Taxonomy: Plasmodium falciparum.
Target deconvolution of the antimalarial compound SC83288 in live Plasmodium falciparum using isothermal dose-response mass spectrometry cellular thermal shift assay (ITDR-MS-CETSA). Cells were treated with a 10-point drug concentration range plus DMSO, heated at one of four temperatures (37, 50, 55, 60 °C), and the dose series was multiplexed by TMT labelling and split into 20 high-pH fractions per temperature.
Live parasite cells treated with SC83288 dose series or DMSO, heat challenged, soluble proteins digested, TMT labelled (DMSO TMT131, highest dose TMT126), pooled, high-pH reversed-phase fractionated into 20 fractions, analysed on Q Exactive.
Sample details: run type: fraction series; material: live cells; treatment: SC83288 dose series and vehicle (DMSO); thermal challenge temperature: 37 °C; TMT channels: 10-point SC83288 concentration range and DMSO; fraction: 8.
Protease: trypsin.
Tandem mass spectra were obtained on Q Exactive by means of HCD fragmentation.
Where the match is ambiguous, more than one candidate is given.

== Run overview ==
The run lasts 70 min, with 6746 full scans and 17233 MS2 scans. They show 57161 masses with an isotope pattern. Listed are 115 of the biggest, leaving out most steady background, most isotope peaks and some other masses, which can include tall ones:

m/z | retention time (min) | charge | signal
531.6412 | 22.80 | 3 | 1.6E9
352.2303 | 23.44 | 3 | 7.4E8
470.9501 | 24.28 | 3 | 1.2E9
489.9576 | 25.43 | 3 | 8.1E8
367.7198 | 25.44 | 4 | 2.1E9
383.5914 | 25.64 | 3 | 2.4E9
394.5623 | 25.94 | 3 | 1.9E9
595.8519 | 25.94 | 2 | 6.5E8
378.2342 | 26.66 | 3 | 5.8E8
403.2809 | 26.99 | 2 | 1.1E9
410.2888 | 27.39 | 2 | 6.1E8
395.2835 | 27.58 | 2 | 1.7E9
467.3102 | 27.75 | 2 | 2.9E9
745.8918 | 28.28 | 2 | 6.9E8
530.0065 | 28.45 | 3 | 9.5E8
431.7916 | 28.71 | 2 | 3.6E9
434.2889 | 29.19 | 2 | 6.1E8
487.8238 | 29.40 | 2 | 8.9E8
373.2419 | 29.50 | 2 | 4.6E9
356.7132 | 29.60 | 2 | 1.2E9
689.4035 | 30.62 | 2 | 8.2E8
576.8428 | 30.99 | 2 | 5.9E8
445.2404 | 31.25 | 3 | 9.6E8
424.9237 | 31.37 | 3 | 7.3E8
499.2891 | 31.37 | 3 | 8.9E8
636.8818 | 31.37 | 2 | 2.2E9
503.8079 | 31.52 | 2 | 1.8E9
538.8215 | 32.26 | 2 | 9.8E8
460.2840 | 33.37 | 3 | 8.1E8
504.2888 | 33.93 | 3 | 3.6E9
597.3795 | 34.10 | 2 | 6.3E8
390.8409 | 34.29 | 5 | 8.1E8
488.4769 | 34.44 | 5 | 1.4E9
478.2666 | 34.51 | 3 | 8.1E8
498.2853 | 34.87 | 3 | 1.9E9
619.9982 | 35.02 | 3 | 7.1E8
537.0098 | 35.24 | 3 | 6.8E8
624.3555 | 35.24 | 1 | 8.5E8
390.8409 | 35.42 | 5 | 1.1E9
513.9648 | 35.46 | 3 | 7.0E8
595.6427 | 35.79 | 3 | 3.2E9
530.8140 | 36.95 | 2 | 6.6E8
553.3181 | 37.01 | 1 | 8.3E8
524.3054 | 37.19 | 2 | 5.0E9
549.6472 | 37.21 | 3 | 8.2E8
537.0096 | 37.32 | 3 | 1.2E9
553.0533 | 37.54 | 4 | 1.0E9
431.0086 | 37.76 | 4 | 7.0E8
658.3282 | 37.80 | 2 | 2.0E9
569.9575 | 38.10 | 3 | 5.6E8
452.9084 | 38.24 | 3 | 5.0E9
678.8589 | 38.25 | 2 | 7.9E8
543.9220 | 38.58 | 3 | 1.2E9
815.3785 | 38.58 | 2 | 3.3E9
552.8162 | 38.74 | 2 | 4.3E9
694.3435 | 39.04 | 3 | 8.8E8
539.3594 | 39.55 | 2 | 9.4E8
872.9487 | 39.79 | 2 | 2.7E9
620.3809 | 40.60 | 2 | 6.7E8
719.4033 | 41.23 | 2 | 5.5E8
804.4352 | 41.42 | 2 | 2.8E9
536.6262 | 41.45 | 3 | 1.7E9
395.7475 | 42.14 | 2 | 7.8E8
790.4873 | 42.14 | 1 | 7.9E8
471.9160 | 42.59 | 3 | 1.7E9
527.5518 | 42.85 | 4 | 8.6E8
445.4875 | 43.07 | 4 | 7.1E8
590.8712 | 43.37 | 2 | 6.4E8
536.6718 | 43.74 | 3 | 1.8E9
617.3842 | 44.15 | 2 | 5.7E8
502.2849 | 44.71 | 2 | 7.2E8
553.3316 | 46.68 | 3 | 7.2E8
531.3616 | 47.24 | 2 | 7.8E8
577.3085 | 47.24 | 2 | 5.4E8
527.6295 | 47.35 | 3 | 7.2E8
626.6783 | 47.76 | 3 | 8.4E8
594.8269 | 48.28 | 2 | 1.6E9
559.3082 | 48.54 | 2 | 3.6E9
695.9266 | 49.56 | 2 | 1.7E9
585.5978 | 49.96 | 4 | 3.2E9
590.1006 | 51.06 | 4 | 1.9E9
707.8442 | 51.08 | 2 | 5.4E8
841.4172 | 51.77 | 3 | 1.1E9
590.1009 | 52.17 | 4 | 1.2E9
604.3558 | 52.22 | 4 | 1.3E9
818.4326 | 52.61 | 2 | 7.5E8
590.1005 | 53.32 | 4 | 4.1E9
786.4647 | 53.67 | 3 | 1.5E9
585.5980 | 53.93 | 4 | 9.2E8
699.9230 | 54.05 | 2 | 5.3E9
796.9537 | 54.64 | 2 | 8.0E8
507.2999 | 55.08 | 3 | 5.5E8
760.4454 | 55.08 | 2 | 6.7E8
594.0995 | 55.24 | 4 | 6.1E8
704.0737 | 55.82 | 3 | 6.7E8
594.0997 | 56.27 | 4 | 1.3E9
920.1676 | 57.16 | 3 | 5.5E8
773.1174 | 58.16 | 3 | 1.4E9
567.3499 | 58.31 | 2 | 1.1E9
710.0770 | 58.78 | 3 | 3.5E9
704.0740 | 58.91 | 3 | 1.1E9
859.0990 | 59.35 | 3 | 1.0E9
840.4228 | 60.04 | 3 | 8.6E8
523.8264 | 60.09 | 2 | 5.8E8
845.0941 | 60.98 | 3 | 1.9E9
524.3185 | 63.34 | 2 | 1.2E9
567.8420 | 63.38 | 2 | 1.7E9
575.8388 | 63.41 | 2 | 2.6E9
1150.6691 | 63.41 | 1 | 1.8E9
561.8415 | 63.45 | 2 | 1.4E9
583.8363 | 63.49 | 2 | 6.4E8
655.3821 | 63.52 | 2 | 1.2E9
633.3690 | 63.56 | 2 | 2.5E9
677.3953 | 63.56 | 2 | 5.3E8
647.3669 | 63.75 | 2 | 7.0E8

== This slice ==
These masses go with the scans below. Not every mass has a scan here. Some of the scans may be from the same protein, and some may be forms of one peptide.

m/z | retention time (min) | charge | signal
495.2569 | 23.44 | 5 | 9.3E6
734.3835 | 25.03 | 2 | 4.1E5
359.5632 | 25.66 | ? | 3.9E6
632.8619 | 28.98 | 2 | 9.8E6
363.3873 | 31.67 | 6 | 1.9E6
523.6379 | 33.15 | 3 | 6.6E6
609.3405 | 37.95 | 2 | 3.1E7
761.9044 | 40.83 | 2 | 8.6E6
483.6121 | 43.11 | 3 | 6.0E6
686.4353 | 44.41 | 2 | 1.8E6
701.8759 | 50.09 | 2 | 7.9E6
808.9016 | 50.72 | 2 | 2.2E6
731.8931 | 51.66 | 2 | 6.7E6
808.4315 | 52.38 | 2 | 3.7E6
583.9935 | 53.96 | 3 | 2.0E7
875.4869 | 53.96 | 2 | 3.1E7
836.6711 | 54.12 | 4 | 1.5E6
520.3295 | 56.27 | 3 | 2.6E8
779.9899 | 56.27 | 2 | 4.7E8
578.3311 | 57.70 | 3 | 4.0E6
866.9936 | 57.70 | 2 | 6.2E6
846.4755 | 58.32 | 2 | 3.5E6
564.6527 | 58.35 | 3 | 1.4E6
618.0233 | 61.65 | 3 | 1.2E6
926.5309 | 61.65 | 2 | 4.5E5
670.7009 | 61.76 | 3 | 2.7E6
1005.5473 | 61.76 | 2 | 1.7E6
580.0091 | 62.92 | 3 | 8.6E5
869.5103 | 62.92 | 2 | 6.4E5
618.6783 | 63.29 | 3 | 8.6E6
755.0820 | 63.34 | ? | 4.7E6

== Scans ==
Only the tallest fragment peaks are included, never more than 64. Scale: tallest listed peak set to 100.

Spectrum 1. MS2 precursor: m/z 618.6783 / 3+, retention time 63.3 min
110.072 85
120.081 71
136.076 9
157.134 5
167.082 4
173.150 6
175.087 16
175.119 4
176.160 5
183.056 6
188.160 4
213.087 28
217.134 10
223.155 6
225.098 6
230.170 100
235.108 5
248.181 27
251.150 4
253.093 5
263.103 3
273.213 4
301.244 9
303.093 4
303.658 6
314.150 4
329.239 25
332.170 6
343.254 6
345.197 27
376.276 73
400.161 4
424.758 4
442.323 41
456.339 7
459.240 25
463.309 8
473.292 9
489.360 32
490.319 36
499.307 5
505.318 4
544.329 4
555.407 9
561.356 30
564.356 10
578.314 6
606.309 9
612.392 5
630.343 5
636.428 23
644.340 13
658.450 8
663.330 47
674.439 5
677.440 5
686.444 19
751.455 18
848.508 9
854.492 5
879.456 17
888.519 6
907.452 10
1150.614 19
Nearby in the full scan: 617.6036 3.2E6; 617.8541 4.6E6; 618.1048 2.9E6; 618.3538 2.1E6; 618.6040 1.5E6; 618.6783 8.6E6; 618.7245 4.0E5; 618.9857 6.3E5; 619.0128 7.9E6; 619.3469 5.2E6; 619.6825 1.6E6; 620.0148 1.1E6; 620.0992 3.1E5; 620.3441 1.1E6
Annotated peaks:
ion	m/z
y1 +K[+229.1629]	376.28
y2 +L	489.36
y3 +F	636.43
y4 +N[+0.9840]	751.46
y5 +P	848.51
y5^2+	424.76
b1 +[+229.1629]-N[+0.9840]	345.20
b2 +N	459.24
b3 +F	606.31
b4 +G	663.33
b6 +PF	907.45
a3	578.31
a6	879.46
Imm-F	120.08
tag ion	230.17
Peptide: [+229.1629]-N[+0.9840]NFGPFVPN[+0.9840]FLK[+229.1629] - almost certain, 98%
Source protein: Ornithine aminotransferase (OAT, Q6LFH8)

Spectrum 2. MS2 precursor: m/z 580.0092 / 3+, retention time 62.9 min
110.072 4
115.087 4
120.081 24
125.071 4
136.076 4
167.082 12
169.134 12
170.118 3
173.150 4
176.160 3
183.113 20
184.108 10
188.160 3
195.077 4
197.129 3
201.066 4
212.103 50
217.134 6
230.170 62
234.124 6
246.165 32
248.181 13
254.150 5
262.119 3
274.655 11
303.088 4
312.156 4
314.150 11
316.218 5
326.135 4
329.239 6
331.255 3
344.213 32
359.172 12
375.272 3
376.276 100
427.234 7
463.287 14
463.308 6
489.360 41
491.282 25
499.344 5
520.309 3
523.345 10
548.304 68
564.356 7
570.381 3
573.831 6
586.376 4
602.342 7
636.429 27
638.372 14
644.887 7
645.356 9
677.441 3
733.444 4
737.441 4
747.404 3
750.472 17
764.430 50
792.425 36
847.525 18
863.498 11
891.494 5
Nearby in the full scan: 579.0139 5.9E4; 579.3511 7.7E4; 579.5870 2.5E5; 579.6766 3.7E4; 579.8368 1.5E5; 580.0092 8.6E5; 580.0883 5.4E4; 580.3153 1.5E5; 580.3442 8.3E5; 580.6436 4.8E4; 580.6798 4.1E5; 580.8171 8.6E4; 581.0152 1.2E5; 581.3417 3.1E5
Against scan 1, the neutral mass is about 116.01 Da lighter. Shared peaks include scan 1's y1, y2 and y3.
Annotated peaks:
ion	m/z
y1 +K[+229.1629]	376.28
y2 +L	489.36
y3 +F	636.43
y4 +N	750.47
y5 +P	847.53
b1 +[+229.1629]-N	344.21
b2 +F	491.28
b3 +G	548.30
b4 +P	645.36
b5 +F	792.43
b6 +V	891.49
y4-NH3	733.44
a1	316.22
a2	463.29
a3	520.31
a5	764.43
a6	863.50
internal VP-CO	169.13
internal PN-CO	184.11
internal VP	197.13
internal PN	212.10
internal NF-CO	234.12
internal NF	262.12
internal PNF	359.17
Imm-F	120.08
tag ion	230.17
Peptide: [+229.1629]-NFGPFVPNFLK[+229.1629] - almost certain, 99%
Source protein: Ornithine aminotransferase (OAT, Q6LFH8)

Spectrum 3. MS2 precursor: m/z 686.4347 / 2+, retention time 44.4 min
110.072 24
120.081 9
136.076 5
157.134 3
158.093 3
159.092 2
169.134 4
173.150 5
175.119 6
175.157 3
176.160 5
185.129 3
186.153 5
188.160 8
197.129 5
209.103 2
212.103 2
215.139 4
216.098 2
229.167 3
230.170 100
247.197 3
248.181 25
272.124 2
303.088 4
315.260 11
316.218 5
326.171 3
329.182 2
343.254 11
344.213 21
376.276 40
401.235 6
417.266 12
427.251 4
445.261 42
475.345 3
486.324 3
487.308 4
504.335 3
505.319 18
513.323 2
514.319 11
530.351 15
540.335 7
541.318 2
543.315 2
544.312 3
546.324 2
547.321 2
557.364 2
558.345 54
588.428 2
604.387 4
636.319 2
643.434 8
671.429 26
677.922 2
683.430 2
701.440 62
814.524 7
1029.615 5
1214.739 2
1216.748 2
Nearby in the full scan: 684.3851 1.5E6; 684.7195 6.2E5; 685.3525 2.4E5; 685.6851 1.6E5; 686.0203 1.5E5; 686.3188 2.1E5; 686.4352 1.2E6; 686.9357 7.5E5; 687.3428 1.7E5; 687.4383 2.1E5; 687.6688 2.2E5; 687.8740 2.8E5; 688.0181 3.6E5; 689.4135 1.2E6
Annotated peaks:
ion	m/z
y1 +K[+229.1629]	376.28
y2 +E	505.32
y3 +V	604.39
y4 +P	701.44
y5 +I	814.52
b1 +[+229.1629]-N	344.21
b2 +T	445.26
b3 +L	558.35
b4 +I	671.43
y2-H2O	487.31
y4-H2O	683.43
b2-H2O	427.25
b3-H2O	540.34
b3-NH3	541.32
a1	316.22
a2	417.27
a3	530.35
a4	643.43
precursor-NH3^2+	677.92
internal PV-CO	169.13
internal PV	197.13
internal TL	215.14
internal PVE	326.17
tag ion	230.17
Peptide: [+229.1629]-NTLIPVEK[+229.1629] - almost certain, 99%
Source protein: a variant or close relative of Heat shock 70 kDa protein (P11144)

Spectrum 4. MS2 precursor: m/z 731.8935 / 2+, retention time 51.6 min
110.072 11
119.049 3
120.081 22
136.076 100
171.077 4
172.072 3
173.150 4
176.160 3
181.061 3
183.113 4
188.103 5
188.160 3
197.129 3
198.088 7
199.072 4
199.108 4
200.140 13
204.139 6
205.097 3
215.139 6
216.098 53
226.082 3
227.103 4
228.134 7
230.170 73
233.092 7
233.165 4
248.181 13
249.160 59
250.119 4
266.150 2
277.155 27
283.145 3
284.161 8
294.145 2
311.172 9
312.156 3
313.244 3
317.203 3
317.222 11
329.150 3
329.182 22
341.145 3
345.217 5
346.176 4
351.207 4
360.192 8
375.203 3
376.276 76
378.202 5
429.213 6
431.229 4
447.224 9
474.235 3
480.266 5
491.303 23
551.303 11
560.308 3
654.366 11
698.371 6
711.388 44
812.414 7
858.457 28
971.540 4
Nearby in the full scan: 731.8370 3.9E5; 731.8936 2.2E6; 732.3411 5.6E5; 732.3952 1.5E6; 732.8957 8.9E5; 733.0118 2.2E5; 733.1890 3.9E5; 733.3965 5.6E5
Annotated peaks:
ion	m/z
y1 +K[+229.1629]	376.28
y2 +D	491.30
y3 +Y	654.37
y4 +G	711.39
y5 +F	858.46
y6 +L	971.54
b2 +YL	277.16
b3 +T	378.20
b3-H2O	360.19
b4-H2O	474.24
a2	249.16
internal TN-CO	188.10
internal LT-H2O	197.13
internal TN-H2O	198.09
internal NL-CO	200.14
internal FG	205.10
internal LT	215.14
internal TN	216.10
internal NL	228.13
internal LTN-H2O	311.17
internal LTN	329.18
internal NLF	375.20
Imm-F	120.08
Imm-Y	136.08
tag ion	230.17
Peptide: YLTNLFGYDK[+229.1629] - almost certain, 99%
Source protein: Ornithine aminotransferase (OAT, Q6LFH8)

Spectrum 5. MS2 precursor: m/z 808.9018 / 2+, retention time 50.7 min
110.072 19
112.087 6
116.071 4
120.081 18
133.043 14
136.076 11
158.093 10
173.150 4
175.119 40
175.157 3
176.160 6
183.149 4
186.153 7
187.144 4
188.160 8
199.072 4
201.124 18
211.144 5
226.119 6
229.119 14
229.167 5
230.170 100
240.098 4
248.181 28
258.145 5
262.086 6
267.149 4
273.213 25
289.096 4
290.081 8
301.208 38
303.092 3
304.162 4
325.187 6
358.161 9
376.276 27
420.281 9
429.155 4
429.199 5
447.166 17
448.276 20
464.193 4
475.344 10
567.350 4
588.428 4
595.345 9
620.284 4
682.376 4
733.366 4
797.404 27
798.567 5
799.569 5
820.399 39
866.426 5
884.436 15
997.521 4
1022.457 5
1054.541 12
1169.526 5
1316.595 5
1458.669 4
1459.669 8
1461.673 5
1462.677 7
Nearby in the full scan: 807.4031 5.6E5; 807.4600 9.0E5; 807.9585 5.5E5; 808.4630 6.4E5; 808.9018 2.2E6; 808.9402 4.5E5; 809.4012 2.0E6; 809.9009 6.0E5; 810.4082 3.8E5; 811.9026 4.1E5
Annotated peaks:
ion	m/z
y1 +R	175.12
y2 +E	304.16
y3 +C[+57.0215]	464.19
y5 +GV	620.28
y6 +L	733.37
y7 +S	820.40
y9 +SD	1022.46
y10 +F	1169.53
y11 +F	1316.60
b1 +[+229.1629]-A	301.21
b2 +F	448.28
b3 +F	595.35
b4 +S	682.38
b5 +D	797.40
b6 +S	884.44
b7 +L	997.52
b8 +G	1054.54
y1-NH3	158.09
y3-NH3	447.17
b6-H2O	866.43
a1	273.21
a2	420.28
a3	567.35
internal SL	201.12
internal SLG	258.15
internal C[+57.0215]E-CO	262.09
internal C[+57.0215]E	290.08
Imm-R-NH3	112.09
Imm-F	120.08
Imm-C(cam)	133.04
tag ion	230.17
Peptide: [+229.1629]-AFFSDSLGVC[+57.0215]ER - almost certain, 99%
Source protein: Ornithine aminotransferase (OAT, Q6LFH8)

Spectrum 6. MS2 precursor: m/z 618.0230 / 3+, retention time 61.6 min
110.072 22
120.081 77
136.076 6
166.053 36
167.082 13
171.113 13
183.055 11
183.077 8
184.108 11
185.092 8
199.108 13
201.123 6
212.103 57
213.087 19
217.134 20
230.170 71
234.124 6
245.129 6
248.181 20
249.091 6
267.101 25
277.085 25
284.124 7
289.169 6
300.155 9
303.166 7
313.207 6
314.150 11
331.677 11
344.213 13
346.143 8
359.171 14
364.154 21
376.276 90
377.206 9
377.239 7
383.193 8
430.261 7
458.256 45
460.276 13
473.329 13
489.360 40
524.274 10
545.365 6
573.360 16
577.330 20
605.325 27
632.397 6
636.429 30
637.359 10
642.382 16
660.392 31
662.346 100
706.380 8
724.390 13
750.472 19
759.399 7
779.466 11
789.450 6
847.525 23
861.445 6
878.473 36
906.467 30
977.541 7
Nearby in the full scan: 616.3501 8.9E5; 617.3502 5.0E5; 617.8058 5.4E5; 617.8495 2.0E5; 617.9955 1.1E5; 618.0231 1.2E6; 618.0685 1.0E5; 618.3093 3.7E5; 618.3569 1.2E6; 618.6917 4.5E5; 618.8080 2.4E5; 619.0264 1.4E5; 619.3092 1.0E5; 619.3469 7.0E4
Against scan 1, the neutral mass is about 1.97 Da lighter. The peaks in common include that scan's y1, y2 and y3.
Annotated peaks:
ion	m/z
y1 +K[+229.1629]	376.28
y2 +L	489.36
y3 +F	636.43
y4 +N	750.47
y5 +P	847.53
b1 +[+229.1629]-N	344.21
b2 +N	458.26
b3 +F	605.33
b4 +G	662.35
b5 +P	759.40
b6 +F	906.47
a2	430.26
a3	577.33
a6	878.47
internal PN-CO	184.11
internal PN	212.10
internal PF-CO	217.13
internal PF	245.13
internal PNF	359.17
Imm-F	120.08
tag ion	230.17
Peptide: [+229.1629]-NNFGPFVPNFLK[+229.1629] - almost certain, 99%
Source protein: Ornithine aminotransferase (OAT, Q6LFH8)

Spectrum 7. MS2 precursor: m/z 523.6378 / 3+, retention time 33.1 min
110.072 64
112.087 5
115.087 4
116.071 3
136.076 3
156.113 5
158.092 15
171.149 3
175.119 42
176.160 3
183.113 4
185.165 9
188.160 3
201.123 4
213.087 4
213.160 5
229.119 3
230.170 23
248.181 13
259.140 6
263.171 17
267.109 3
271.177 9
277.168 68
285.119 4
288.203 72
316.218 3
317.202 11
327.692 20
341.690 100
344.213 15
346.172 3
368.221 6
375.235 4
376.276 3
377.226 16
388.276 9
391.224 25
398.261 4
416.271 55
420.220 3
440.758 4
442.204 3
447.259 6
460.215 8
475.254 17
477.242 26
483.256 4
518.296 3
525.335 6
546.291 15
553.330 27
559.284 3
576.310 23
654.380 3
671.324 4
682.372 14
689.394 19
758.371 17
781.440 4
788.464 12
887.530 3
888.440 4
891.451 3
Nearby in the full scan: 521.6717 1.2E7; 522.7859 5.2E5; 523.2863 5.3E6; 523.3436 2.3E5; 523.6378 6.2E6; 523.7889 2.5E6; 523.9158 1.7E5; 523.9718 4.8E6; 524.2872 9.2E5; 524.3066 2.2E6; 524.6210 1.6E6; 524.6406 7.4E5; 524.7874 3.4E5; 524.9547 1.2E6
Annotated peaks:
ion	m/z
y1 +R	175.12
y4 +GST	420.22
y5 +G	477.24
y6 +V	576.31
y7 +L	689.39
y8 +V	788.46
y9 +V	887.53
b1 +[+229.1629]-S	317.20
b2 +V	416.27
b3 +H	553.33
b3^2+	277.17
b4 +E	682.37
b4^2+	341.69
b5 +V	781.44
b5^2+	391.22
b6^2+ +V	440.76
y1-NH3	158.09
y2-NH3	259.14
y3-NH3	346.17
y5-NH3	460.22
y6-NH3	559.28
b2-H2O	398.26
a2	388.28
a3	525.34
a4	654.38
internal VL-CO	185.17
internal EV-CO	201.12
internal VL	213.16
internal EV	229.12
internal HE	267.11
Imm-H	110.07
Imm-R-NH3	112.09
tag ion	230.17
Peptide: [+229.1629]-SVHEVVLVGGSTR - almost certain, 99%
Source protein: Heat shock 70 kDa protein (P11144)

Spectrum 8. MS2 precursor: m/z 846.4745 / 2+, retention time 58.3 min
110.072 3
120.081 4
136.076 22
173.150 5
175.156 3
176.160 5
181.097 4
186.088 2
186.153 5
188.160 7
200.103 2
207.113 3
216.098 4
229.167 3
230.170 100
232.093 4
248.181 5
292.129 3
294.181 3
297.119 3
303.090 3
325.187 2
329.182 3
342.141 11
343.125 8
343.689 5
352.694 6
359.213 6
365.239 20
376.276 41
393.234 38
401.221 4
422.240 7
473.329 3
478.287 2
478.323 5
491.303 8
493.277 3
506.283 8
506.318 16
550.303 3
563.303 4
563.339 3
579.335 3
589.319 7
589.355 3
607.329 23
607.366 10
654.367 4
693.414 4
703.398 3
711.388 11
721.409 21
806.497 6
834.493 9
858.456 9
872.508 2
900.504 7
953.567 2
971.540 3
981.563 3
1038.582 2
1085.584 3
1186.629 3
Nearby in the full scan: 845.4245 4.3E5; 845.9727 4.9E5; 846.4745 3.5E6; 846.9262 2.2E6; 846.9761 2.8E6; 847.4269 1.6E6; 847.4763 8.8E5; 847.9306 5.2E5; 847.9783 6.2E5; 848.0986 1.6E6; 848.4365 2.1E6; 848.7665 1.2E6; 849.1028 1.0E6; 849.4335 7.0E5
Against scan 4, the neutral mass is about 229.16 Da heavier. Shared peaks include that scan's y1, y2, y3, y4, y5 and y6. Moved by the same mass: scan 4's b2 to 506.32, b3 to 607.37.
Annotated peaks:
ion	m/z
y1 +K[+229.1629]	376.28
y2 +D	491.30
y3 +Y	654.37
y4 +G	711.39
y5 +F	858.46
y6 +L	971.54
y7 +N	1085.58
y8 +T	1186.63
b1 +[+229.1629]-Y	393.23
b2 +L	506.32
b3 +T	607.37
b4 +N	721.41
b5 +L	834.49
b6 +F	981.56
b7 +G	1038.58
b3-H2O	589.36
b4-H2O	703.40
a1	365.24
a2	478.32
a4	693.41
a5	806.50
a6	953.57
internal TN	216.10
internal LTN	329.18
Imm-F	120.08
Imm-Y	136.08
tag ion	230.17
Peptide: [+229.1629]-YLTNLFGYDK[+229.1629] - almost certain, 99%
Source protein: Ornithine aminotransferase (OAT, Q6LFH8)

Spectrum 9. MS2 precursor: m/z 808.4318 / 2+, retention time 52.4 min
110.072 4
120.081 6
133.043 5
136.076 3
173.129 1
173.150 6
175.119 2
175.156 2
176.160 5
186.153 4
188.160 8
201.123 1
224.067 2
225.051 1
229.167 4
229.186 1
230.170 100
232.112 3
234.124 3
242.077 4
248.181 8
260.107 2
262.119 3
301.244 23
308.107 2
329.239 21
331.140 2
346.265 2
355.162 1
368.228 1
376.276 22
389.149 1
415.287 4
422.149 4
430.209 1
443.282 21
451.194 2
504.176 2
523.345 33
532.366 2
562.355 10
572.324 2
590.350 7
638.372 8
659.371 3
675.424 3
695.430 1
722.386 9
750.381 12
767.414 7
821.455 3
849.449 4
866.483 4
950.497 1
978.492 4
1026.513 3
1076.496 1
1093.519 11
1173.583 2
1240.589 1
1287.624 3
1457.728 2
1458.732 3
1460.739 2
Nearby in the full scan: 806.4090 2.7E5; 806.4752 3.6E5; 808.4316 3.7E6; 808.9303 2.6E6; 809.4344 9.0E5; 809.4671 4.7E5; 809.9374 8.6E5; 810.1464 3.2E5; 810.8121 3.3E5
Annotated peaks:
ion	m/z
y1 +K[+229.1629]	376.28
y2 +F	523.35
y3 +D	638.37
y4 +E	767.41
y5 +V	866.48
y6 +C[+57.0215]	1026.51
y7 +F	1173.58
y8 +N	1287.62
b1 +[+229.1629]-V	329.24
b2 +N	443.28
b3 +F	590.35
b4 +C[+57.0215]	750.38
b5 +V	849.45
b6 +E	978.49
b7 +D	1093.52
b8 +F	1240.59
b7-NH3	1076.50
a1	301.24
a2	415.29
a3	562.36
a4	722.39
a5	821.46
a6	950.50
internal C[+57.0215]V-CO	232.11
internal NF-CO	234.12
internal C[+57.0215]V	260.11
internal NF	262.12
internal FC[+57.0215]	308.11
internal C[+57.0215]VE	389.15
internal NFC[+57.0215]	422.15
internal C[+57.0215]VED	504.18
Imm-F	120.08
Imm-C(cam)	133.04
tag ion	230.17
Peptide: [+229.1629]-VNFC[+57.0215]VEDFK[+229.1629] - almost certain, 99%
Source protein: Heat shock 70 kDa protein (P11144)

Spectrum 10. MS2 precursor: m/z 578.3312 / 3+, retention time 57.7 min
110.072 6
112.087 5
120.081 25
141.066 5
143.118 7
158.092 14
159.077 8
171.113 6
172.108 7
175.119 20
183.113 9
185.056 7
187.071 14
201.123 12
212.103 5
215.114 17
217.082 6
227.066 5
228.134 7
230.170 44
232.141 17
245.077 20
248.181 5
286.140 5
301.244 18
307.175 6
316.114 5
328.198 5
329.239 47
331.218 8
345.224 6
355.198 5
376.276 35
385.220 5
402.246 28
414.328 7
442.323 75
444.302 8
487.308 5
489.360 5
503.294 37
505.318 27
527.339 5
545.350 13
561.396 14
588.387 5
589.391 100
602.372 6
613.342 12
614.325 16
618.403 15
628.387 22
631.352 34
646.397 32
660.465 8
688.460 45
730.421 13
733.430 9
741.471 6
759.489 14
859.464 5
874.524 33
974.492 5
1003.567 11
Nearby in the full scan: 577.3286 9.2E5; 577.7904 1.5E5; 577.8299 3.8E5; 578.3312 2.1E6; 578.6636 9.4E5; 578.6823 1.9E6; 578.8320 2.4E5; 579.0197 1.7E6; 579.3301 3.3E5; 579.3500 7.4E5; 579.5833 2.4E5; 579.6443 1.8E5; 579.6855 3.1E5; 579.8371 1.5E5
Annotated peaks:
ion	m/z
y1 +R	175.12
y2 +G	232.14
y3 +L	345.22
y4 +G	402.25
y5 +T	503.29
y6 +Q	631.35
y7 +V	730.42
y8 +E	859.46
y9 +D	974.49
b1 +[+229.1629]-V	329.24
b2 +L	442.32
b3 +F	589.39
b4 +V	688.46
b6 +AD	874.52
b7 +E	1003.57
y1-NH3	158.09
y2-NH3	215.11
y3-NH3	328.20
y4-NH3	385.22
y6-H2O	613.34
y6-NH3	614.33
y6-H2O^2+	307.18
a1	301.24
a2	414.33
a3	561.40
a4	660.47
internal TG-H2O	141.07
internal VA-CO	143.12
internal TG	159.08
internal VA	171.11
internal AD	187.07
internal DE-CO	217.08
internal DE-H2O	227.07
internal VQ	228.13
internal DE	245.08
internal VAD	286.14
internal ADE	316.11
Imm-R-NH3	112.09
Imm-F	120.08
tag ion	230.17
Peptide: [+229.1629]-VLFVADEVQTGLGR - almost certain, 99%
Source protein: Ornithine aminotransferase (OAT, Q6LFH8)

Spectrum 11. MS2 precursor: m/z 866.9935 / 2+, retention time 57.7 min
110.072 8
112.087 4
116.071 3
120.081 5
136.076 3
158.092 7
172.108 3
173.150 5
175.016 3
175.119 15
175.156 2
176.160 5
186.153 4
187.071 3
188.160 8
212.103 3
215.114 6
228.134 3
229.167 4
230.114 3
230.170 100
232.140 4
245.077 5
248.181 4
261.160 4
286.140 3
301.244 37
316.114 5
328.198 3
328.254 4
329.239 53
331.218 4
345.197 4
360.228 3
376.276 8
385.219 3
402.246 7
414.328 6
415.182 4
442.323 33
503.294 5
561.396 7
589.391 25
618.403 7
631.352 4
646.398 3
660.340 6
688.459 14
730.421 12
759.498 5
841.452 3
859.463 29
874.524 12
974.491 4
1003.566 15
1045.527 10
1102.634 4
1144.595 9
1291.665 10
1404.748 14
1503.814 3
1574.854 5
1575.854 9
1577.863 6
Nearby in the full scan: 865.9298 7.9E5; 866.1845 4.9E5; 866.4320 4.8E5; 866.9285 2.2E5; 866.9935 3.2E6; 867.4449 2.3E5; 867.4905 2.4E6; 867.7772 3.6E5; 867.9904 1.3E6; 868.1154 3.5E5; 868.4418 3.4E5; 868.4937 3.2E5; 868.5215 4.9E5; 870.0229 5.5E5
The same neutral mass as scan 10, at another charge and at about the same time. Recurring here: scan 10's y1, y2, y4, y5, y6, y7, y8 and y9.
Annotated peaks:
ion	m/z
y1 +R	175.12
y2 +G	232.14
y4 +GL	402.25
y5 +T	503.29
y6 +Q	631.35
y7 +V	730.42
y8 +E	859.46
y9 +D	974.49
y10 +A	1045.53
y11 +V	1144.60
y12 +F	1291.67
y13 +L	1404.75
b1 +[+229.1629]-V	329.24
b2 +L	442.32
b3 +F	589.39
b4 +V	688.46
b5 +A	759.50
b6 +D	874.52
b7 +E	1003.57
b8 +V	1102.63
y1-NH3	158.09
y2-NH3	215.11
y3-NH3	328.20
y4-NH3	385.22
y8-H2O	841.45
a1	301.24
a2	414.33
a3	561.40
internal AD	187.07
internal QT-H2O	212.10
internal VQ	228.13
internal QT	230.11
internal DE	245.08
internal LF	261.16
internal VAD	286.14
internal ADE	316.11
internal LFV	360.23
internal VADE	415.18
Imm-R-NH3	112.09
Imm-F	120.08
tag ion	230.17
Peptide: [+229.1629]-VLFVADEVQTGLGR - almost certain, 99%
Source protein: Ornithine aminotransferase (OAT, Q6LFH8)

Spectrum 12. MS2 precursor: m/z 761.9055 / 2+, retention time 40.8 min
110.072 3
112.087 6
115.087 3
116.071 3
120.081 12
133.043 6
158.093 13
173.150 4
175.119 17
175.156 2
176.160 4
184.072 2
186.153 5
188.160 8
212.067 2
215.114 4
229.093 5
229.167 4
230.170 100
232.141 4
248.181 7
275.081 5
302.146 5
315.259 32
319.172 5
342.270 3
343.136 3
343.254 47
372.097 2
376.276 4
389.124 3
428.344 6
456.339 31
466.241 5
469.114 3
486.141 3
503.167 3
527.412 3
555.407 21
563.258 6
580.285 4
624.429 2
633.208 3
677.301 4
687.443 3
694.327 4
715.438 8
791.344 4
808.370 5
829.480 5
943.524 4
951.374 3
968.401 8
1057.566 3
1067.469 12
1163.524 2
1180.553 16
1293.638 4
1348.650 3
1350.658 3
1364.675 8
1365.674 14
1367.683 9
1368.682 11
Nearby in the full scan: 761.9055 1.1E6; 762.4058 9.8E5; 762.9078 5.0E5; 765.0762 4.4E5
Annotated peaks:
ion	m/z
y1 +R	175.12
y2 +G	232.14
y3 +S	319.17
y4 +F	466.24
y5 +N	580.29
y6 +N	694.33
y7 +N	808.37
y8 +C[+57.0215]	968.40
y9 +V	1067.47
y10 +I	1180.55
b1 +[+229.1629]-I	343.25
b2 +I	456.34
b3 +V	555.41
b4 +C[+57.0215]	715.44
b5 +N	829.48
b6 +N	943.52
b7 +N	1057.57
y1-NH3	158.09
y2-NH3	215.11
y3-NH3	302.15
y5-NH3	563.26
y6-NH3	677.30
y7-NH3	791.34
y8-NH3	951.37
y10-NH3	1163.52
a1	315.26
a2	428.34
a3	527.41
a4	687.44
internal NN	229.09
internal C[+57.0215]N	275.08
internal NNN	343.14
internal C[+57.0215]NN	389.12
internal C[+57.0215]NNN	503.17
Imm-R-NH3	112.09
Imm-F	120.08
Imm-C(cam)	133.04
tag ion	230.17
Peptide: [+229.1629]-IIVC[+57.0215]NNNFSGR - almost certain, 99%
Source protein: Ornithine aminotransferase (OAT, Q6LFH8)

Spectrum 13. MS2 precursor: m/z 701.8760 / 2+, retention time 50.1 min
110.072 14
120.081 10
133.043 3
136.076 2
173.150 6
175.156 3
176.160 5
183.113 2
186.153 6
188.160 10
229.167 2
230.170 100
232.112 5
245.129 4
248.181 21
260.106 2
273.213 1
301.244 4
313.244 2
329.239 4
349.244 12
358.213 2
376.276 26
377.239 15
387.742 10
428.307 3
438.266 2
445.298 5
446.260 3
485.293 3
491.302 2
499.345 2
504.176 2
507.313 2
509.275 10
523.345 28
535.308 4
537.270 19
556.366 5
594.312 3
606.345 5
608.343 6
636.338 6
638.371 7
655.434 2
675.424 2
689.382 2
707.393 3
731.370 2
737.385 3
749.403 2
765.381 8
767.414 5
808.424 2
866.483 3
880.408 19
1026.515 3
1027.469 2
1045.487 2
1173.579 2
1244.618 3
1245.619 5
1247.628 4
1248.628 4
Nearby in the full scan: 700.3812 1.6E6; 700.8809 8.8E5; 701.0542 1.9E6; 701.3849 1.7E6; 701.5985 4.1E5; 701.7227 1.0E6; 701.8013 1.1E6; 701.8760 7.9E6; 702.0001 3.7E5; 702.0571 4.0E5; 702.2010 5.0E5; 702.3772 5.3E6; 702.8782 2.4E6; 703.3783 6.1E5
Against scan 9, this peptide measures about 213.11 Da lighter. Shared peaks include scan 9's y1, y2, y3, y4, y5 and y6. Shifted by that mass: that scan's b3 to 377.24 (b1 here), b4 to 537.27 (b2 here), b5 to 636.34 (b3 here), b6 to 765.38 (b4 here), b7 to 880.41 (b5 here).
Annotated peaks:
ion	m/z
y1 +K[+229.1629]	376.28
y2 +F	523.35
y3 +D	638.37
y4 +E	767.41
y5 +V	866.48
y6 +C[+57.0215]	1026.52
b1 +[+229.1629]-F	377.24
b2 +C[+57.0215]	537.27
b3 +V	636.34
b4 +E	765.38
b5 +D	880.41
b6 +F	1027.47
y4-H2O	749.40
a1	349.24
a2	509.28
a3	608.34
a4	737.39
internal C[+57.0215]VED	504.18
Imm-F	120.08
Imm-C(cam)	133.04
tag ion	230.17
Peptide: [+229.1629]-FC[+57.0215]VEDFK[+229.1629] - almost certain, 99%
Source protein: Heat shock 70 kDa protein (P11144)

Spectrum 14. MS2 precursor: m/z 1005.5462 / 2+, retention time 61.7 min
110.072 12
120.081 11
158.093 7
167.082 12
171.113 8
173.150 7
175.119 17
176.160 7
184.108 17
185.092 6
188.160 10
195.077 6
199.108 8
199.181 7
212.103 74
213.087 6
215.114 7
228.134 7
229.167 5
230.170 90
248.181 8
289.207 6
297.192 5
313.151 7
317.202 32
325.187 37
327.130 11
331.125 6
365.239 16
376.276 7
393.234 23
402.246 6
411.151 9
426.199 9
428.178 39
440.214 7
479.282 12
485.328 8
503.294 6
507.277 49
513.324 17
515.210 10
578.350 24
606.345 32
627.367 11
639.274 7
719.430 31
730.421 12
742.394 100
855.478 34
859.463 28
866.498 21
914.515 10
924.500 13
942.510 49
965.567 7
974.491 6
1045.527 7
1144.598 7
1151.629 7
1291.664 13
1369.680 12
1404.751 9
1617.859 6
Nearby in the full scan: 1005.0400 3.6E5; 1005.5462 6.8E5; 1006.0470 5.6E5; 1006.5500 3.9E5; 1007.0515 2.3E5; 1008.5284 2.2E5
Relative to scan 11, the neutral mass is about 277.11 Da heavier. The peaks in common include that scan's y5, y7, y8, y9, y10, y11, y12 and y13. Moved by the same mass: that scan's b1 to 606.35 (b3 here), b2 to 719.43 (b4 here), b3 to 866.50 (b5 here), b4 to 965.57 (b6 here), b6 to 1151.63 (b8 here).
Annotated peaks:
ion	m/z
y1 +R	175.12
y4 +GLG	402.25
y5 +T	503.29
y7 +VQ	730.42
y8 +E	859.46
y9 +D	974.49
y10 +A	1045.53
y11 +V	1144.60
y12 +F	1291.66
y13 +L	1404.75
y15 +NV	1617.86
b1 +[+229.1629]-Y	393.23
b2 +N	507.28
b3 +V	606.35
b4 +L	719.43
b5 +F	866.50
b6 +V	965.57
b8 +AD	1151.63
y1-NH3	158.09
y2-NH3	215.11
a1	365.24
a2	479.28
a3	578.35
internal GLG	228.13
Imm-F	120.08
tag ion	230.17
Peptide: [+229.1629]-YNVLFVADEVQTGLGR - almost certain, 99%
Source protein: Ornithine aminotransferase (OAT, Q6LFH8)

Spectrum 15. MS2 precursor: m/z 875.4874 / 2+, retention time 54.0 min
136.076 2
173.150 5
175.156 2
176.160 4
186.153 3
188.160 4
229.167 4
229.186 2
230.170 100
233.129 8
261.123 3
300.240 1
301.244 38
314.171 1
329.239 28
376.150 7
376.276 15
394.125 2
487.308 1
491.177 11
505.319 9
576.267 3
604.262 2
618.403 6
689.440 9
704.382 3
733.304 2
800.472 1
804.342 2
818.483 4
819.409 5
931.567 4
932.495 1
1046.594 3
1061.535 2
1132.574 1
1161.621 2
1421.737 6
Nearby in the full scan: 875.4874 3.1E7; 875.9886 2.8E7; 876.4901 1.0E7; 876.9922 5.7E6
Annotated peaks:
ion	m/z
y1 +K[+229.1629]	376.28
y2 +E	505.32
y3 +L	618.40
y4 +A	689.44
y5 +E	818.48
y6 +L	931.57
y7 +D	1046.59
y8 +D	1161.62
y10 +PY	1421.74
b1 +[+229.1629]-V	329.24
b4 +PYD	704.38
b5 +D	819.41
b6 +L	932.50
b7 +E	1061.54
b8 +A	1132.57
y2-H2O	487.31
y5-H2O	800.47
a1	301.24
internal PY-CO	233.13
internal PY	261.12
internal LEA	314.17
internal PYD	376.15
internal YDD	394.13
internal PYDD	491.18
internal PYDDL	604.26
internal PYDDLE	733.30
Imm-Y	136.08
tag ion	230.17
Peptide: [+229.1629]-VPYDDLEALEK[+229.1629] - almost certain, 99%
Source protein: Ornithine aminotransferase (OAT, Q6LFH8)

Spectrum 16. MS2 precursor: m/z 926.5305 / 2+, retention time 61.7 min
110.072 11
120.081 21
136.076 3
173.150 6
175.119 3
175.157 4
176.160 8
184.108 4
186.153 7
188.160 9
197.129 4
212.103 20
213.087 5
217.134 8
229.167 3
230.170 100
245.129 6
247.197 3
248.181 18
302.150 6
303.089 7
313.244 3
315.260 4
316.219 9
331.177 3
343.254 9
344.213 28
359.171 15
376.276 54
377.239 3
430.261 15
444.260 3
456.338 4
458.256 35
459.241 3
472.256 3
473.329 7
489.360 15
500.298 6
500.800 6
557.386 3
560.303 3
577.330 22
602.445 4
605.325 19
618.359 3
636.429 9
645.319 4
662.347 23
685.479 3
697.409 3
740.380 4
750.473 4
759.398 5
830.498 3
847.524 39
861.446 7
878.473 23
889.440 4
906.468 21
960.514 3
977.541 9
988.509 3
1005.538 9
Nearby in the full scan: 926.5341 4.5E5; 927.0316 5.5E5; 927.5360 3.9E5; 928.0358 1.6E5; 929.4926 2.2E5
The same neutral mass as scan 6, at another charge and at about the same time. Recurring here: that scan's b4, b5, b6, y1, y2, y3, y4 and y5.
Annotated peaks:
ion	m/z
y1 +K[+229.1629]	376.28
y2 +L	489.36
y3 +F	636.43
y4 +N	750.47
y5 +P	847.52
b1 +[+229.1629]-N	344.21
b2 +N	458.26
b3 +F	605.33
b4 +G	662.35
b5 +P	759.40
b6 +F	906.47
b7 +V	1005.54
y5-NH3	830.50
b4-NH3	645.32
b6-NH3	889.44
b7-NH3	988.51
a1	316.22
a2	430.26
a3	577.33
a6	878.47
a7	977.54
internal PN-CO	184.11
internal VP	197.13
internal PN	212.10
internal PF-CO	217.13
internal PF	245.13
internal FGP	302.15
internal PNF	359.17
internal PNFL	472.26
Imm-F	120.08
tag ion	230.17
Peptide: [+229.1629]-NNFGPFVPNFLK[+229.1629] - almost certain, 99%
Source protein: Ornithine aminotransferase (OAT, Q6LFH8)

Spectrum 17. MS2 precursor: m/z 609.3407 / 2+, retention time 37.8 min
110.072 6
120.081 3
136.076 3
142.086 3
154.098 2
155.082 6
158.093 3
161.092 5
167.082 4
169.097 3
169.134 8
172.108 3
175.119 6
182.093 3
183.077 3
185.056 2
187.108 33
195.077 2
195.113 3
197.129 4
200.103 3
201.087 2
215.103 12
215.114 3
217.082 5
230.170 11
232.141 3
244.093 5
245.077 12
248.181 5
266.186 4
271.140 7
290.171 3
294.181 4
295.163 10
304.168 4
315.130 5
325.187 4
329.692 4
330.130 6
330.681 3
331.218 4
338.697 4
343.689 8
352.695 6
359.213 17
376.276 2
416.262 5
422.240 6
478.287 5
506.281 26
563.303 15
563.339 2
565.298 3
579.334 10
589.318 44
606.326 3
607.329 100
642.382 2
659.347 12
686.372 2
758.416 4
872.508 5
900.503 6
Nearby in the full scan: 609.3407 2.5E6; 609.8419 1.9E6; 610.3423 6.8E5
Annotated peaks: none
Peptide: no peptide assigned

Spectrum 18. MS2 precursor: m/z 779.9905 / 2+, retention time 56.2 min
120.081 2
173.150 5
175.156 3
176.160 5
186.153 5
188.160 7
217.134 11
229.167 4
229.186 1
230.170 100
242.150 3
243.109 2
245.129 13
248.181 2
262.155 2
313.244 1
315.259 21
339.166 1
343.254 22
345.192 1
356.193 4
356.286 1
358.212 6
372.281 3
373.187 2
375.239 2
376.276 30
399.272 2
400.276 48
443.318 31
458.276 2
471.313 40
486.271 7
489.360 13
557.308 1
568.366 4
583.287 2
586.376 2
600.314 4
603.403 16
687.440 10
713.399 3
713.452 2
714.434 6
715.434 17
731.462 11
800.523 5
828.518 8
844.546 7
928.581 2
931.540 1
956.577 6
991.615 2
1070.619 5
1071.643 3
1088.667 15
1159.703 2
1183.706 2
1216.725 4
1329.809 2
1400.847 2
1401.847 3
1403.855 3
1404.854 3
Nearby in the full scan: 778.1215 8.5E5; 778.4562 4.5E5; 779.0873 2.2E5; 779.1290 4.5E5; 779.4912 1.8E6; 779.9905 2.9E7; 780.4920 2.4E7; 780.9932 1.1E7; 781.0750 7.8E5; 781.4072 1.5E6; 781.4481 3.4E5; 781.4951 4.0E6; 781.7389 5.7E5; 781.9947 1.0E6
Annotated peaks:
ion	m/z
y1 +K[+229.1629]	376.28
y2 +L	489.36
y3 +N	603.40
y4 +Q	731.46
y5 +L	844.55
y6 +F	991.62
y7 +P	1088.67
y8 +A	1159.70
y9 +G	1216.73
b1 +[+229.1629]-L	343.25
b2 +G	400.28
b3 +A	471.31
b4 +P	568.37
b5 +F	715.43
b6 +L	828.52
b7 +Q	956.58
b8 +N	1070.62
b9 +L	1183.71
y3-NH3	586.38
y4-H2O	713.45
y4-NH3	714.43
y7-NH3	1071.64
a1	315.26
a2	372.28
a3	443.32
a5	687.44
a6	800.52
a7	928.58
internal PF-CO	217.13
internal LQ	242.15
internal QN	243.11
internal PF	245.13
internal LQN	356.19
internal PFL	358.21
internal GAPF	373.19
internal PFLQ	486.27
internal PFLQN	600.31
internal PFLQNL	713.40
Imm-F	120.08
tag ion	230.17
Peptide: [+229.1629]-LGAPFLQNLK[+229.1629] - almost certain, 99%
Source protein: Ornithine aminotransferase (OAT, Q6LFH8)

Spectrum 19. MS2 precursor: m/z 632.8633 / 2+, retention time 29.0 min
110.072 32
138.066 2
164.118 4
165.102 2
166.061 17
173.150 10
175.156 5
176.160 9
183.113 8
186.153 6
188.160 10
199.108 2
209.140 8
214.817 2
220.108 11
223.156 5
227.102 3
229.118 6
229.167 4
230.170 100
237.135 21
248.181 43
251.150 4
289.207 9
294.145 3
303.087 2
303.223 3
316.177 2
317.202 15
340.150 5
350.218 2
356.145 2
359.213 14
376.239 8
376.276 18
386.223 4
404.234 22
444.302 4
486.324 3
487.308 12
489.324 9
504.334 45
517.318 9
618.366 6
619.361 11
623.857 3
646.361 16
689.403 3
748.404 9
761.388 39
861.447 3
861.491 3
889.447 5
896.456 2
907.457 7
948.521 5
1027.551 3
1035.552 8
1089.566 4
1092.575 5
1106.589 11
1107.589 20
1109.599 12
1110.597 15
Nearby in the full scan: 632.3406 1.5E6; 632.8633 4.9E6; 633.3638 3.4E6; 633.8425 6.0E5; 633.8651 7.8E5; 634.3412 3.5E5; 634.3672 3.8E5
Annotated peaks:
ion	m/z
y1 +K[+229.1629]	376.28
y2 +Q	504.33
y3 +D	619.36
y4 +E	748.40
y5 +L	861.49
y6 +S	948.52
b1 +[+229.1629]-S	317.20
b2 +S	404.23
b3 +L	517.32
b4 +E	646.36
b5 +D	761.39
b6 +Q	889.45
y2-H2O	486.32
y2-NH3	487.31
b2-H2O	386.22
a1	289.21
a2	376.24
a3	489.32
a4	618.37
a6	861.45
precursor-H2O^2+	623.86
tag ion	230.17
Peptide: [+229.1629]-SSLEDQK[+229.1629] - almost certain, 99%
Source protein: Heat shock 70 kDa protein (P11144)

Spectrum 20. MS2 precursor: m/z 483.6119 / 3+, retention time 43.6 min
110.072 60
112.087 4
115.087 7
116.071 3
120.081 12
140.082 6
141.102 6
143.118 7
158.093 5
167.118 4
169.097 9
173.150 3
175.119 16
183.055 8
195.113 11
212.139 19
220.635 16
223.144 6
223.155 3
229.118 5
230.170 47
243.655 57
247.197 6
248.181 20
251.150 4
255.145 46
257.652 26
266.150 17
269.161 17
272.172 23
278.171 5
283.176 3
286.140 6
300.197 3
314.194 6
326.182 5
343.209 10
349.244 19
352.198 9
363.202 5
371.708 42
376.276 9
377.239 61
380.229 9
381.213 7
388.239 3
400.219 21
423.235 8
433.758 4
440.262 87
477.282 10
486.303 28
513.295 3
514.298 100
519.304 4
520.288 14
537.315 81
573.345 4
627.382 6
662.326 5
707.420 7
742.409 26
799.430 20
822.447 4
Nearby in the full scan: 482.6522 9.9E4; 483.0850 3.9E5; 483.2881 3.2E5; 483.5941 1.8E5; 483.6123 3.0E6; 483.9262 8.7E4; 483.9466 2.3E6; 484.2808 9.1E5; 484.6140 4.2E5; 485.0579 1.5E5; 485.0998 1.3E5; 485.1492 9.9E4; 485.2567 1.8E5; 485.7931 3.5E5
Annotated peaks:
ion	m/z
y1 +R	175.12
y2 +P	272.17
y3 +A	343.21
y4 +P	440.26
y4^2+	220.64
y5 +P	537.32
y5^2+	269.16
y7 +GI	707.42
y8 +D	822.45
b1 +[+229.1629]-F	377.24
b2 +H	514.30
b2^2+	257.65
b3 +L	627.38
b3^2+	314.19
b4 +D	742.41
b4^2+	371.71
b5 +G	799.43
b5^2+	400.22
y1-NH3	158.09
y2-NH3	255.15
y3-NH3	326.18
y4-NH3	423.24
y5-NH3	520.29
a1	349.24
a2	486.30
internal PA-CO	141.10
internal PP-CO	167.12
internal PA	169.10
internal PP	195.11
internal HL-CO	223.16
internal LD	229.12
internal HL	251.15
internal PPA	266.15
internal LDG	286.14
internal PPAP	363.20
Imm-H	110.07
Imm-R-NH3	112.09
Imm-F	120.08
tag ion	230.17
Peptide: [+229.1629]-FHLDGIPPAPR - almost certain, 99%
Source protein: Heat shock 70 kDa protein (P11144)

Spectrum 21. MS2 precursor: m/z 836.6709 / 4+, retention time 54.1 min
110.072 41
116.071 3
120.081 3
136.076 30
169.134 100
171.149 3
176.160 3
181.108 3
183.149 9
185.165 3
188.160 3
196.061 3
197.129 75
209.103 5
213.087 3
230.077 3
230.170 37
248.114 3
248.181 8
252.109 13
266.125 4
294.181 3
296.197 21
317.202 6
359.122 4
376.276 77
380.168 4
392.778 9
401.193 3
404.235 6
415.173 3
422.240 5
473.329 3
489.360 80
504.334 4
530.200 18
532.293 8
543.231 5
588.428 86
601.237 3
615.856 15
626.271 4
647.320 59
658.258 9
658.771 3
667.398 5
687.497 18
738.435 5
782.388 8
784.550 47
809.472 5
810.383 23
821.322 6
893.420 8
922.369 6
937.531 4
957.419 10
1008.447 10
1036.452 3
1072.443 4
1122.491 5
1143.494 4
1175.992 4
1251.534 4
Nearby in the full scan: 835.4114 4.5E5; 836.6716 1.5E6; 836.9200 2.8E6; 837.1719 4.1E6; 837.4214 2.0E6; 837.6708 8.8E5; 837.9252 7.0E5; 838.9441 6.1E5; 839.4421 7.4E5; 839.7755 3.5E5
Annotated peaks:
ion	m/z
y1 +K[+229.1629]	376.28
y2 +L	489.36
y3 +V	588.43
y4 +V	687.50
y5 +P	784.55
y5^2+	392.78
b1 +[+229.1629]-S	317.20
b2 +S	404.24
b3 +Q	532.29
b4 +D	647.32
b5 +Y	810.38
b6 +M[+15.9949]	957.42
b7 +N[+0.9840]	1072.44
b16^2+	1036.45
b6-CH4SO	893.42
b7-CH4SO	1008.45
b8-CH4SO	1122.49
b9-CH4SO	1251.53
a5	782.39
internal PV-CO	169.13
internal AH-CO	181.11
internal PV	197.13
internal AH	209.10
internal DP	213.09
internal N[+0.9840]N	230.08
internal HN	252.11
internal GAH	266.13
internal PVV	296.20
internal N[+0.9840]NE	359.12
internal GAHN	380.17
internal HNY	415.17
internal HNYD	530.20
Imm-H	110.07
Imm-Y	136.08
tag ion	230.17
Peptide: [+229.1629]-SSQDYM[+15.9949]N[+0.9840]NELTYGAHNYDPIPVVLK[+229.1629] - highly likely, 85%; else [+229.1629]-SSQDYM[+15.9949]NN[+0.9840]ELTYGAHNYDPIPVVLK[+229.1629] - less likely, 5%
The doubt is over which residue is modified.
Source protein: Ornithine aminotransferase (OAT, Q6LFH8)

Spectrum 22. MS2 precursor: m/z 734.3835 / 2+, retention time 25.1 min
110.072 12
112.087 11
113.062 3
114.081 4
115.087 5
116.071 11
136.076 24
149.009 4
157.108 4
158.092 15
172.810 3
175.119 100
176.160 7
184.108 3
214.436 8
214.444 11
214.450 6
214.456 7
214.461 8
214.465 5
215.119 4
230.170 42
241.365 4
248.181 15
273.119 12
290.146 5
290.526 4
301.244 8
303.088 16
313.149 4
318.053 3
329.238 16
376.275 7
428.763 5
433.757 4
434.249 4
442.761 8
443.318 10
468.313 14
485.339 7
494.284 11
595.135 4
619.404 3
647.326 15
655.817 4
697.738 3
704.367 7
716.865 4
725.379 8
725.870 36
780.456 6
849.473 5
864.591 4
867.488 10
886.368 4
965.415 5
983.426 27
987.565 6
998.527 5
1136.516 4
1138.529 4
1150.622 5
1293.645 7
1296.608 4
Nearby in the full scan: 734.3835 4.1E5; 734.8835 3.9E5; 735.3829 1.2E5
Annotated peaks: none
Peptide: unidentified

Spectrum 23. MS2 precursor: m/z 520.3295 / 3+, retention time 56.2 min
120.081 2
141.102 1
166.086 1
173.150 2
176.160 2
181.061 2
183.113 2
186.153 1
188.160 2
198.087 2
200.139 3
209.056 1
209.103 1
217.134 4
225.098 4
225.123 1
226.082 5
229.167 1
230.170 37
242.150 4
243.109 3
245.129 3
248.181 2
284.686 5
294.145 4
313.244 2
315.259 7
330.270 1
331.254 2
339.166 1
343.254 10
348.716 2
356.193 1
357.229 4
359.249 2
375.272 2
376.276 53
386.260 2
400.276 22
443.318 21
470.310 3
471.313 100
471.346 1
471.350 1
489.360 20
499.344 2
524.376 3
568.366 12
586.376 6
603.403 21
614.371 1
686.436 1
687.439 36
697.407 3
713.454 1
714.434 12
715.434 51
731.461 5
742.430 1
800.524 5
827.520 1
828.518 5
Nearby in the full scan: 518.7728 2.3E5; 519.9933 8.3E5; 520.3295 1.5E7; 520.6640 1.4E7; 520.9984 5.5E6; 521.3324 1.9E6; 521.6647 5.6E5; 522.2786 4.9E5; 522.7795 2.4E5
The same neutral mass as scan 18, at another charge and at about the same time. Shared peaks include scan 18's b3, b4, b5, b6, y1, y2, y3 and y4.
Annotated peaks:
ion	m/z
y1 +K[+229.1629]	376.28
y2 +L	489.36
y3 +N	603.40
y4 +Q	731.46
b1 +[+229.1629]-L	343.25
b2 +G	400.28
b3 +A	471.31
b4 +P	568.37
b5 +F	715.43
b6 +L	828.52
y1-NH3	359.25
y2-H2O	471.35
y3-NH3	586.38
y4-H2O	713.45
y4-NH3	714.43
y5-NH3	827.52
a1	315.26
a3	443.32
a5	687.44
a6	800.52
internal PF-CO	217.13
internal LQ	242.15
internal QN	243.11
internal PF	245.13
internal LQN	356.19
Imm-F	120.08
tag ion	230.17
Peptide: [+229.1629]-LGAPFLQNLK[+229.1629] - almost certain, 99%
Source protein: Ornithine aminotransferase (OAT, Q6LFH8)

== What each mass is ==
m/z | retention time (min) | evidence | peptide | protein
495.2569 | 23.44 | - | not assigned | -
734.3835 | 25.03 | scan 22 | not assigned | -
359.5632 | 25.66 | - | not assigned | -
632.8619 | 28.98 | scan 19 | [+229.1629]-SSLEDQK[+229.1629] | Heat shock 70 kDa protein (P11144)
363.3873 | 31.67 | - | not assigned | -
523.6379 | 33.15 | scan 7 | [+229.1629]-SVHEVVLVGGSTR | Heat shock 70 kDa protein (P11144)
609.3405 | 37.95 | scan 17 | not assigned | -
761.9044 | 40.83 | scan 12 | [+229.1629]-IIVC[+57.0215]NNNFSGR | OAT
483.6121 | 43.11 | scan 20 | [+229.1629]-FHLDGIPPAPR | Heat shock 70 kDa protein (P11144)
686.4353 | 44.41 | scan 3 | [+229.1629]-NTLIPVEK[+229.1629] | a variant or close relative of Heat shock 70 kDa protein (P11144)
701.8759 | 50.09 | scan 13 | [+229.1629]-FC[+57.0215]VEDFK[+229.1629] | Heat shock 70 kDa protein (P11144)
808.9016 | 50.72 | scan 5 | [+229.1629]-AFFSDSLGVC[+57.0215]ER | OAT
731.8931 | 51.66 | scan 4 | YLTNLFGYDK[+229.1629] | OAT
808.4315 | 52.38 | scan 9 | [+229.1629]-VNFC[+57.0215]VEDFK[+229.1629] | Heat shock 70 kDa protein (P11144)
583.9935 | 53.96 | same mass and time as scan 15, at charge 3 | [+229.1629]-VPYDDLEALEK[+229.1629] | OAT
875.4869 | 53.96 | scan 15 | [+229.1629]-VPYDDLEALEK[+229.1629] | OAT
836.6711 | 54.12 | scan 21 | [+229.1629]-SSQDYM[+15.9949]N[+0.9840]NELTYGAHNYDPIPVVLK[+229.1629] (site uncertain) | OAT
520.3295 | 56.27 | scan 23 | [+229.1629]-LGAPFLQNLK[+229.1629] | OAT
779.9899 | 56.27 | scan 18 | [+229.1629]-LGAPFLQNLK[+229.1629] | OAT
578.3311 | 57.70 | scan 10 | [+229.1629]-VLFVADEVQTGLGR | OAT
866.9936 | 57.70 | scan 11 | [+229.1629]-VLFVADEVQTGLGR | OAT
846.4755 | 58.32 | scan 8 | [+229.1629]-YLTNLFGYDK[+229.1629] | OAT
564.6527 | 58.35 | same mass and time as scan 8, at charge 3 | [+229.1629]-YLTNLFGYDK[+229.1629] | OAT
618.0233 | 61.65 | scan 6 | [+229.1629]-NNFGPFVPNFLK[+229.1629] | OAT
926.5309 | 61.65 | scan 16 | [+229.1629]-NNFGPFVPNFLK[+229.1629] | OAT
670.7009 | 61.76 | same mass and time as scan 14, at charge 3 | [+229.1629]-YNVLFVADEVQTGLGR | OAT
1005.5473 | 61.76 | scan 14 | [+229.1629]-YNVLFVADEVQTGLGR | OAT
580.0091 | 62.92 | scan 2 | [+229.1629]-NFGPFVPNFLK[+229.1629] | OAT
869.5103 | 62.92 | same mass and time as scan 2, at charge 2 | [+229.1629]-NFGPFVPNFLK[+229.1629] | OAT
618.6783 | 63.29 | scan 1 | [+229.1629]-N[+0.9840]NFGPFVPN[+0.9840]FLK[+229.1629] | OAT
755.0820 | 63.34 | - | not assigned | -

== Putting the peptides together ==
- Scans 1, 2, 4, 5, 6, 8, 10, 11, 12, 14, 15, 16, 18, 21 and 23: 10 peptides of Ornithine aminotransferase (OAT, Q6LFH8). These scans cover residues 9-33, 84-105, 140-150, 165-187, 226-241 and 322-331 of its 414 residues.
- Scans 3, 7, 9, 13, 19 and 20: 6 peptides of Heat shock 70 kDa protein (P11144) or of its close relatives.